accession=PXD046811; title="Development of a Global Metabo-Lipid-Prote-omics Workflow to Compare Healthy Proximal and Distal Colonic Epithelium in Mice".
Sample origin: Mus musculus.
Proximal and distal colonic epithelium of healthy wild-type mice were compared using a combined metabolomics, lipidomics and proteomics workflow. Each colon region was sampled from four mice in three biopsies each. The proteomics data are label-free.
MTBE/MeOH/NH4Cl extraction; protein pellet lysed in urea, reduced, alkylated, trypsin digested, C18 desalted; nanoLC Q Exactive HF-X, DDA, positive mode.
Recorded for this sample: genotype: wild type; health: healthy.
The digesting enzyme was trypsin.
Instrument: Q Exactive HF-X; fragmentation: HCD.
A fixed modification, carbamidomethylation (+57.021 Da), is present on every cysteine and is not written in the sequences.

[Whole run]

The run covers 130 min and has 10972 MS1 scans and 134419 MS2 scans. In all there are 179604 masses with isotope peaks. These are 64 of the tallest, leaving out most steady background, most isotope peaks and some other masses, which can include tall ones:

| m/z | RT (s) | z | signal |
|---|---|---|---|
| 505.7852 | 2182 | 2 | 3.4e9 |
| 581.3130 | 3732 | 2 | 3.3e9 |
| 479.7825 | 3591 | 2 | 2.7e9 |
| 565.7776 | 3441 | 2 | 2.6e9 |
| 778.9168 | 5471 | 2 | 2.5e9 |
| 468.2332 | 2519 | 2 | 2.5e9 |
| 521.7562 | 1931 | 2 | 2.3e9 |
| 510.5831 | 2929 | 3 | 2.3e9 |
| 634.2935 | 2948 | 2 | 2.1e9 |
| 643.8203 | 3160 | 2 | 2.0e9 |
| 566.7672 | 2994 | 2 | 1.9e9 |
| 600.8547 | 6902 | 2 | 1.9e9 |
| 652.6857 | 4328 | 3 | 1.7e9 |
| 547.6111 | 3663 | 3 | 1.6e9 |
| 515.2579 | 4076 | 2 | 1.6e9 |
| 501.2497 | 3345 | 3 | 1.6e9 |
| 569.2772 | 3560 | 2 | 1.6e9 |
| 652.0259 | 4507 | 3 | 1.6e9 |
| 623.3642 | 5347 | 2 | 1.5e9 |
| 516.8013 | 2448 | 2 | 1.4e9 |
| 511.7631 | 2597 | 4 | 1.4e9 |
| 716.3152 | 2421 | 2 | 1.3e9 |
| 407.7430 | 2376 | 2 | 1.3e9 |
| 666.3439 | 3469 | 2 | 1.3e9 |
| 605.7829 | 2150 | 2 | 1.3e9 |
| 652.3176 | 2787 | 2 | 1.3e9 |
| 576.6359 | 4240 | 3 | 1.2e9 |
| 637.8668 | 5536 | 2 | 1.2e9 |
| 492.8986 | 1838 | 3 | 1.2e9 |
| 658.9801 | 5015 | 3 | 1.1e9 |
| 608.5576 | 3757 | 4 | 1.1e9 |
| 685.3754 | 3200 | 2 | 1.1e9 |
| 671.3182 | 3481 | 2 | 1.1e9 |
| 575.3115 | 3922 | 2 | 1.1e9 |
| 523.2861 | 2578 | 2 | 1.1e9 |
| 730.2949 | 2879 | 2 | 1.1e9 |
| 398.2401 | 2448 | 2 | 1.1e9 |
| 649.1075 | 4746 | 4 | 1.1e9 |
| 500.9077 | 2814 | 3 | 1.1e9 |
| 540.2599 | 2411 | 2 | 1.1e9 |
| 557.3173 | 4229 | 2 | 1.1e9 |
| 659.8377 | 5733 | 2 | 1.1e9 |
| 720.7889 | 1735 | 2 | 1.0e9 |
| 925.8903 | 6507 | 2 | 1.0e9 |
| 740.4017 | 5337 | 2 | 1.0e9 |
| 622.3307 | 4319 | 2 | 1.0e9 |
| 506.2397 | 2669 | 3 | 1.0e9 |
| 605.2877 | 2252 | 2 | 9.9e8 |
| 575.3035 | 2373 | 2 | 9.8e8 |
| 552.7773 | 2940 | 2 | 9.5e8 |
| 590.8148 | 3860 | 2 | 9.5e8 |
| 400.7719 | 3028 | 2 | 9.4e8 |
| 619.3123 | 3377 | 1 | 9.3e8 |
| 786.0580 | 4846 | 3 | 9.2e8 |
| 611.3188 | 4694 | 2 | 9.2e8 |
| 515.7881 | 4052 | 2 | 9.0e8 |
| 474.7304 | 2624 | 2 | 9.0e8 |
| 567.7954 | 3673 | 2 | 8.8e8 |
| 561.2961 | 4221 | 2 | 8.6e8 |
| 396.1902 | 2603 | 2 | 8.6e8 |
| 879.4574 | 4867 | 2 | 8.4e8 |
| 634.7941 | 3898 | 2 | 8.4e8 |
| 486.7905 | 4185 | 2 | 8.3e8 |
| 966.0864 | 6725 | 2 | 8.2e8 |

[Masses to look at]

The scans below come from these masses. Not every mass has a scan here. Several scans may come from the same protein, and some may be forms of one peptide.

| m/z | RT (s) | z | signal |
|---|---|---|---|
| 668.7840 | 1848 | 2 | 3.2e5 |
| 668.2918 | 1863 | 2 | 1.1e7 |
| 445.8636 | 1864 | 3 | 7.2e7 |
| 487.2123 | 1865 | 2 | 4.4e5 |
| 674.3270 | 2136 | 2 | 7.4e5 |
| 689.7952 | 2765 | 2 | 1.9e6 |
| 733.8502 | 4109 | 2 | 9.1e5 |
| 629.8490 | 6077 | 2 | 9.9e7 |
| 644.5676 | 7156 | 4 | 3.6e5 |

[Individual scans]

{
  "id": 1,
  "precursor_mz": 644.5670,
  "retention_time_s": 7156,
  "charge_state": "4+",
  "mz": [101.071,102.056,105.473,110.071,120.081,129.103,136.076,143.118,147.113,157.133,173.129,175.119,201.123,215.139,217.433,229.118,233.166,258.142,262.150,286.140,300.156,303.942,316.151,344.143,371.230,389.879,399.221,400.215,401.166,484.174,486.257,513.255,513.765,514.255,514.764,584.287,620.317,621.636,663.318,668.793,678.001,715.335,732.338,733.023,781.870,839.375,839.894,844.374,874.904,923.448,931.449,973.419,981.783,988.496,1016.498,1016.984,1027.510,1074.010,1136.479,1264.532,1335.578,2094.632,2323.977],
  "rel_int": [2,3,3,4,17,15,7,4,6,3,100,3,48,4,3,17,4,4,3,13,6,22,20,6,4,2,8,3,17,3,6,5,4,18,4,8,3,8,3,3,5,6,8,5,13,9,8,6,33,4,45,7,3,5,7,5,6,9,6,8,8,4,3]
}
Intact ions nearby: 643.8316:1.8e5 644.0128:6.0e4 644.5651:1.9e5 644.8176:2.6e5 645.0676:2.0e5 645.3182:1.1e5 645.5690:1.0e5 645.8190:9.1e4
ID: SLDLDGIIADVKAQYEEMANHSR, 0.99
From: Keratin, type II cytoskeletal 7 (Krt7, Q9DCV7) (or a close relative)
Labelled peaks: a2+ 173.129; b2+ 201.123; y16++ 931.449; y15++ 874.904; b3+ 316.151; internal-DLDG 401.166; internal-LD 229.118; internal-LDG 286.140; y13++ 781.870; y14++ 839.375; y19++ 1074.010; y11+ 1335.578; internal-LDGI 399.221; y12++ 732.338; y5+ 584.287; y10+ 1264.532; imm(Y) 136.076; y8+ 973.419; y18++ 1016.498; y6+ 715.335; y7+ 844.374; internal-IAD 300.156; y9+ 1136.479; internal-DLD 344.143; y4+ 513.255; y18+++ 678.001; imm(H) 110.071; imm(E) 102.056; y2+ 262.150; y1+ 175.119; imm(Q) 101.071

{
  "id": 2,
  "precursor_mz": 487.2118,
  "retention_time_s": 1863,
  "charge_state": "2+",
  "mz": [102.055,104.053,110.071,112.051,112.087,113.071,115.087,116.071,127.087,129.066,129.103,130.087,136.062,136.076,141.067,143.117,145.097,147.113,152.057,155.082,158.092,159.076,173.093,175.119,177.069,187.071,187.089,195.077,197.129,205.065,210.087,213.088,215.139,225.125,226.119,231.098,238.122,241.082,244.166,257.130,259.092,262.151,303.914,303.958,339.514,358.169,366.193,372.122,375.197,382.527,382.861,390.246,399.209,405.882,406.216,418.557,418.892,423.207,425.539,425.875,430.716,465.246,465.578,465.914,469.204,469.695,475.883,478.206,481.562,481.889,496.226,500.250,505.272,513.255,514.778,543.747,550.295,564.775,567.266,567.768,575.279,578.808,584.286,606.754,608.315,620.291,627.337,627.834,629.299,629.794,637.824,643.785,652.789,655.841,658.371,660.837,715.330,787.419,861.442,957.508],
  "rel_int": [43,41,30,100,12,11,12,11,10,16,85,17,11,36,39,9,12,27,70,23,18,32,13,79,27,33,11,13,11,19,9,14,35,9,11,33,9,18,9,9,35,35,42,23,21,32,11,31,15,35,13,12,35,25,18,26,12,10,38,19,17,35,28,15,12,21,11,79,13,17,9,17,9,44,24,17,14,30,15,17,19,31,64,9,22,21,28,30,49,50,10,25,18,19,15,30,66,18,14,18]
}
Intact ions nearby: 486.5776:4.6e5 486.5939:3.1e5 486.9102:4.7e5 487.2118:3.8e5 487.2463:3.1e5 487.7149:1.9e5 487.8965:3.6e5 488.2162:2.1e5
Compared with scan 1, this peptide measures about 1601.83 Da lighter. The peaks in common include scan 1's y1+, y2+, y4+, y5+ and y6+.
ID: EEMANHSR, 0.99
From: Keratin, type II cytoskeletal 7 (Krt7, Q9DCV7) (or a close relative)
Labelled peaks: p-H2O++ 478.206; y1+ 175.119; y6+ 715.330; y5+ 584.286; y4+ 513.255; a1+ 102.055; imm(M) 104.053; b2+ 259.092; y2+ 262.151; y3+ 399.209; a2+ 231.098; y6++ 358.169; b3-H2O+ 372.122; imm(H) 110.071; y1-NH3+ 158.092; b2-H2O+ 241.082; y5-NH3+ 567.266; imm(R-NH3) 112.087; y4-NH3+ 496.226; y4++ 257.130

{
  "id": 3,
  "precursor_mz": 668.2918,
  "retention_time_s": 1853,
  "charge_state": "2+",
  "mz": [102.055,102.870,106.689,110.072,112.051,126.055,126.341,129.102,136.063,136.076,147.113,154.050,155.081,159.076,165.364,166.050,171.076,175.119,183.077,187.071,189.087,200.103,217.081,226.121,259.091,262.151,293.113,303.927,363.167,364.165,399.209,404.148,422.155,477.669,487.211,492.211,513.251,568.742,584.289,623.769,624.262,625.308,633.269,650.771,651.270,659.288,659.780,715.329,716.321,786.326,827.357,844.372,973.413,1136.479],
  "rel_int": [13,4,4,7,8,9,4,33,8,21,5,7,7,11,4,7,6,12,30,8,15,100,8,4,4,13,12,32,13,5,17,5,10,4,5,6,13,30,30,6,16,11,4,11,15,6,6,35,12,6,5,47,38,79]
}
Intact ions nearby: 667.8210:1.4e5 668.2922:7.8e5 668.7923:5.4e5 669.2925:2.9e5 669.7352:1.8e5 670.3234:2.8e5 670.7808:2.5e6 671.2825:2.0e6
Against scan 2, the neutral mass is about 362.16 Da heavier. Shared peaks include that scan's y1+, y2+, y3+, y4+, y5+ and y6+.
ID: AQYEEMANHSR, 0.99
From: Keratin, type II cytoskeletal 7 (Krt7, Q9DCV7) (or a close relative)
Labelled peaks: b2+ 200.103; y9+ 1136.479; y7+ 844.372; y8+ 973.413; y6+ 715.329; b2-NH3+ 183.077; y5+ 584.289; y9++ 568.742; imm(Y) 136.076; y3+ 399.209; y10-NH3++ 624.262; imm(E) 102.055; b3+ 363.167; y2+ 262.151; y4+ 513.251; y1+ 175.119; internal-YE 293.113; internal-YEE 422.155; imm(H) 110.072; p-NH3++ 659.780; y10-H2O++ 623.769; p-H2O++ 659.288; b4+ 492.211; y8++ 487.211; internal-YEE-H2O 404.148; internal-EE 259.091

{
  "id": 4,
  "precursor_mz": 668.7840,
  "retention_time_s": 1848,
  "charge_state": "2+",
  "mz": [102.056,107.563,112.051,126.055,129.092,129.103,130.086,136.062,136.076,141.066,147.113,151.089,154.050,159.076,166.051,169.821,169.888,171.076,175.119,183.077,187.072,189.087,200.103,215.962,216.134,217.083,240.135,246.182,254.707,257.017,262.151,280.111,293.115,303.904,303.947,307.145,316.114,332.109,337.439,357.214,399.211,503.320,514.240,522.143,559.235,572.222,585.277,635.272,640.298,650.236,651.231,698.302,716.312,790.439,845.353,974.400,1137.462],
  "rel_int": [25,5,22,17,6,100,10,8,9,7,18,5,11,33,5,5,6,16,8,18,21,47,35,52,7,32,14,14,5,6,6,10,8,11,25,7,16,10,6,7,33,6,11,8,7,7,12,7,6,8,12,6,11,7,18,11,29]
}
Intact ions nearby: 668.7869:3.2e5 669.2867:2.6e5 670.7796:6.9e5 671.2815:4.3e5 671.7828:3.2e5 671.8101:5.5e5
Compared with scan 3, this peptide measures about 0.98 Da heavier. Shared peaks include scan 3's b2+, y1+, y2+ and y3+. Shifted by that mass: that scan's y4+ to 514.240, y5+ to 585.277, y6+ to 716.312, y7+ to 845.353, y8+ to 974.400.
ID: AQYEEMAN[+0.9840]HSR, 0.99
From: Keratin, type II cytoskeletal 7 (Krt7, Q9DCV7) (or a close relative)
Labelled peaks: b2+ 200.103; y3+ 399.211; y9+ 1137.462; imm(E) 102.056; b2-NH3+ 183.077; y7+ 845.353; y5+ 585.277; y6+ 716.312; y4+ 514.240; y8+ 974.400; imm(Y) 136.076; y1+ 175.119; y2+ 262.151; y6-H2O+ 698.302

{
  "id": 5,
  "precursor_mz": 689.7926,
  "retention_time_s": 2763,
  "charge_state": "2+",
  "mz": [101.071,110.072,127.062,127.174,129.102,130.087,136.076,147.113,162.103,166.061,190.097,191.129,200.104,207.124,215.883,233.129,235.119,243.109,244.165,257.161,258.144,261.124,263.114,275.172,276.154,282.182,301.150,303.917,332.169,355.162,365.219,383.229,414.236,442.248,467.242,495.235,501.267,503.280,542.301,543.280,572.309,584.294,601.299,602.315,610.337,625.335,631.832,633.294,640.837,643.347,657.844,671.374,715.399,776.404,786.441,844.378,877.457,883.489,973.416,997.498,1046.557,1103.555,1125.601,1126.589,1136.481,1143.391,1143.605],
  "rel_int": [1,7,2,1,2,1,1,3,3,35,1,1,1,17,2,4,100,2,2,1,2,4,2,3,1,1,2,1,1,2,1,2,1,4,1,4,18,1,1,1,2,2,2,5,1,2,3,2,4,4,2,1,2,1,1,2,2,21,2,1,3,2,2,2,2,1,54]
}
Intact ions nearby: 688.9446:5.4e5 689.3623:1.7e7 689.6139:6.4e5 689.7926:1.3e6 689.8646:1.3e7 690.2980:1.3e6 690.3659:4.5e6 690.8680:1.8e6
ID: [+43.0058]-AQYEEMANHSR, 0.25 / anything else, 0.75
From: Keratin, type II cytoskeletal 7 (Krt7, Q9DCV7) (or a close relative), if the peptide is right
Labelled peaks: imm(H) 110.072; y9+ 1136.481; y7+ 844.378; b2+ 243.109; y8+ 973.416; y5+ 584.294; imm(Q) 101.071; imm(Y) 136.076

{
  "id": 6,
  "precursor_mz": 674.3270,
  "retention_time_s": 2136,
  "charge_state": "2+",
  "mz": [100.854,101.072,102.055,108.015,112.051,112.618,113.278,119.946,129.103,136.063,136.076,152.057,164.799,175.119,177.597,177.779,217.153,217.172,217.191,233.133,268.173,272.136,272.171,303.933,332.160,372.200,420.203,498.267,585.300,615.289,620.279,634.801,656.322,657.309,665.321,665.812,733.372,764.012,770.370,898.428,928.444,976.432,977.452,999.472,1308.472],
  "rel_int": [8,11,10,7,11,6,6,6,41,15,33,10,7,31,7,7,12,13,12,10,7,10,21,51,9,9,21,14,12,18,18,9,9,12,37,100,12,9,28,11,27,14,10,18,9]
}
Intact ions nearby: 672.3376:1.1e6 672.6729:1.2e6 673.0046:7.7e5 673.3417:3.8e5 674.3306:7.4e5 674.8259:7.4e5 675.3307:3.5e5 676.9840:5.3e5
ID: NTRNEIAEMNR, 0.99
From: Keratin, type II cytoskeletal 7 (Krt7, Q9DCV7) (or a close relative)
Labelled peaks: p-NH3++ 665.812; p-H2O++ 665.321; y1+ 175.119; b8+ 928.444; y3+ 420.203; b5+ 615.289; y5+ 620.279; y6+ 733.372; y2-NH3+ 272.136; imm(E) 102.055; b3+ 372.200

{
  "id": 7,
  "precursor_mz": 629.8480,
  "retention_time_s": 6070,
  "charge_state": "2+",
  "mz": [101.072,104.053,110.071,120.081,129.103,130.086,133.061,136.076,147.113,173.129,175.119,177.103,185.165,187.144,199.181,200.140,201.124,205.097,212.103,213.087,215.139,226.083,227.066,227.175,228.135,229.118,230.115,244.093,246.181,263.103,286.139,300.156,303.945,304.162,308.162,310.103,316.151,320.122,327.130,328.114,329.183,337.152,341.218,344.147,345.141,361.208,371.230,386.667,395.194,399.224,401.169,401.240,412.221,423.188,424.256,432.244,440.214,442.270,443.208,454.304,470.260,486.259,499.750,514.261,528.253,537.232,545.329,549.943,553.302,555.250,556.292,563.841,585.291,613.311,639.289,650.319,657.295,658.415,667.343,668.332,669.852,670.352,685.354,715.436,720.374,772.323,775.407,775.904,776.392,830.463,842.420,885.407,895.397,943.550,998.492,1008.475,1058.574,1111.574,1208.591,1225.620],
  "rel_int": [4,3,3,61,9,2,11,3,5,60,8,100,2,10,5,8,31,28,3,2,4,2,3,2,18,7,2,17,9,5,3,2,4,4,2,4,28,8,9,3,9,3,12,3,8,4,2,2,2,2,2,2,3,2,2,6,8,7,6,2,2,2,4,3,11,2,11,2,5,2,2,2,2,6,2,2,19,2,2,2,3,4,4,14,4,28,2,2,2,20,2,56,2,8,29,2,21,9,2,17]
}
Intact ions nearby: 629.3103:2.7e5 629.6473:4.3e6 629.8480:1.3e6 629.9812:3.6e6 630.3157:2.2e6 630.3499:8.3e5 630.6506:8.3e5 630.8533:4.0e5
ID: SLDLDGIIADVK, 0.99
From: Keratin, type II cytoskeletal 7 (Krt7, Q9DCV7) (or a close relative)
Labelled peaks: a2+ 173.129; b2+ 201.124; b3+ 316.151; y10+ 1058.574; y8+ 830.463; y7+ 715.436; y5+ 545.329; y2+ 246.181; y1-H2O+ 129.103; y9+ 943.550; y4+ 432.244; y1+ 147.113; y3+ 361.208; internal-LDG 286.139; internal-DLD 344.147; internal-DLDG 401.169; internal-LDGI 399.224; y6+ 658.415; y1-NH3+ 130.086; internal-IAD 300.156
Likely co-fragmented peptide: GFDQTINLILDESHER (3+), giving y1+ 175.119; b2+ 205.097; y2+ 304.162; b3+ 320.122; y4+ 528.253; y5+ 657.295; y6+ 772.323; y7+ 885.407; y8+ 998.492; y9+ 1111.574; y10+ 1225.620

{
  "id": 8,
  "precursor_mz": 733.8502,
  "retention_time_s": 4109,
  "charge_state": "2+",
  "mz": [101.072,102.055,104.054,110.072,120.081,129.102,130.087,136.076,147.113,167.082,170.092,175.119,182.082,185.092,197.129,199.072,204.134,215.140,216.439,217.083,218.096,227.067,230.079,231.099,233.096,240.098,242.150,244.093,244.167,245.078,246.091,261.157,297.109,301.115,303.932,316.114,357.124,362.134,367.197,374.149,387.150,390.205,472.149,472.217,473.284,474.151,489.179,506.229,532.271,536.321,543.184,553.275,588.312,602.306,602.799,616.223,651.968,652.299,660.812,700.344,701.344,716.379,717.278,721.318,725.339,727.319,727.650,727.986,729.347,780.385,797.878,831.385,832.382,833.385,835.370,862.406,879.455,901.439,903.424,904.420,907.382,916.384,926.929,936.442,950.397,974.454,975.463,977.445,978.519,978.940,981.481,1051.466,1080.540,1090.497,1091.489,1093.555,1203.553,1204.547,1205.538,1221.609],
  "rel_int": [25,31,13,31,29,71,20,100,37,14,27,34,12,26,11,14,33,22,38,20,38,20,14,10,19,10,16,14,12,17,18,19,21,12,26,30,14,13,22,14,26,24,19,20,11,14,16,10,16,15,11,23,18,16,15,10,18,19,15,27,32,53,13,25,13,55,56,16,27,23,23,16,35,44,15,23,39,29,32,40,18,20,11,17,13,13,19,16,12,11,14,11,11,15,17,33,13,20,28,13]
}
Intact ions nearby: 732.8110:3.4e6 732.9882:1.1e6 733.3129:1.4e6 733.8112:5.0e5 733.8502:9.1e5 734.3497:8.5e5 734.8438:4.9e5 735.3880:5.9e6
ID: NMQDVVEDFKNK, 0.99
From: Keratin, type II cytoskeletal 7 (Krt7, Q9DCV7) (or a close relative)
Labelled peaks: y1-H2O+ 129.102; y7+ 879.455; a2+ 218.096; y1+ 147.113; y9+ 1093.555; imm(E) 102.055; imm(F) 120.081; imm(Q) 101.072; y6+ 780.385; y1-NH3+ 130.087; y2+ 261.157; b4-NH3+ 472.149; b2+ 246.091; y10-H2O++ 602.306; b4+ 489.179; y4+ 536.321; y10-NH3++ 602.799; b3+ 374.149; b3-NH3+ 357.124; y10+ 1221.609; imm(M) 104.054; p-NH3++ 725.339; y8+ 978.519

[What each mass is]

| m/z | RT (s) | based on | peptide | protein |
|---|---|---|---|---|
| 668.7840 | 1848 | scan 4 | AQYEEMAN[+0.9840]HSR | Krt7 (or a close relative) |
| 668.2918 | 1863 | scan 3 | AQYEEMANHSR | Krt7 (or a close relative) |
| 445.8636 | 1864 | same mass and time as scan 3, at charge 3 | AQYEEMANHSR | Krt7 (or a close relative) |
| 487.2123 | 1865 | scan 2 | EEMANHSR | Krt7 (or a close relative) |
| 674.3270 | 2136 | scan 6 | NTRNEIAEMNR | Krt7 (or a close relative) |
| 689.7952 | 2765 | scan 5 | [+43.0058]-AQYEEMANHSR (only a guess) | Krt7 (or a close relative), if the peptide is right |
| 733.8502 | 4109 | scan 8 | NMQDVVEDFKNK | Krt7 (or a close relative) |
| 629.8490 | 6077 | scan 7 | SLDLDGIIADVK | Krt7 (or a close relative) |
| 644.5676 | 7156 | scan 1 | SLDLDGIIADVKAQYEEMANHSR | Krt7 (or a close relative) |

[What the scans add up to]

- Scans 1, 2, 3, 4, 6, 7 and 8: 6 peptides of Keratin, type II cytoskeletal 7 (Krt7, Q9DCV7). These scans cover residues 162-173, 248-270 and 297-307 of its 457 residues. Scan 5 may belong here too.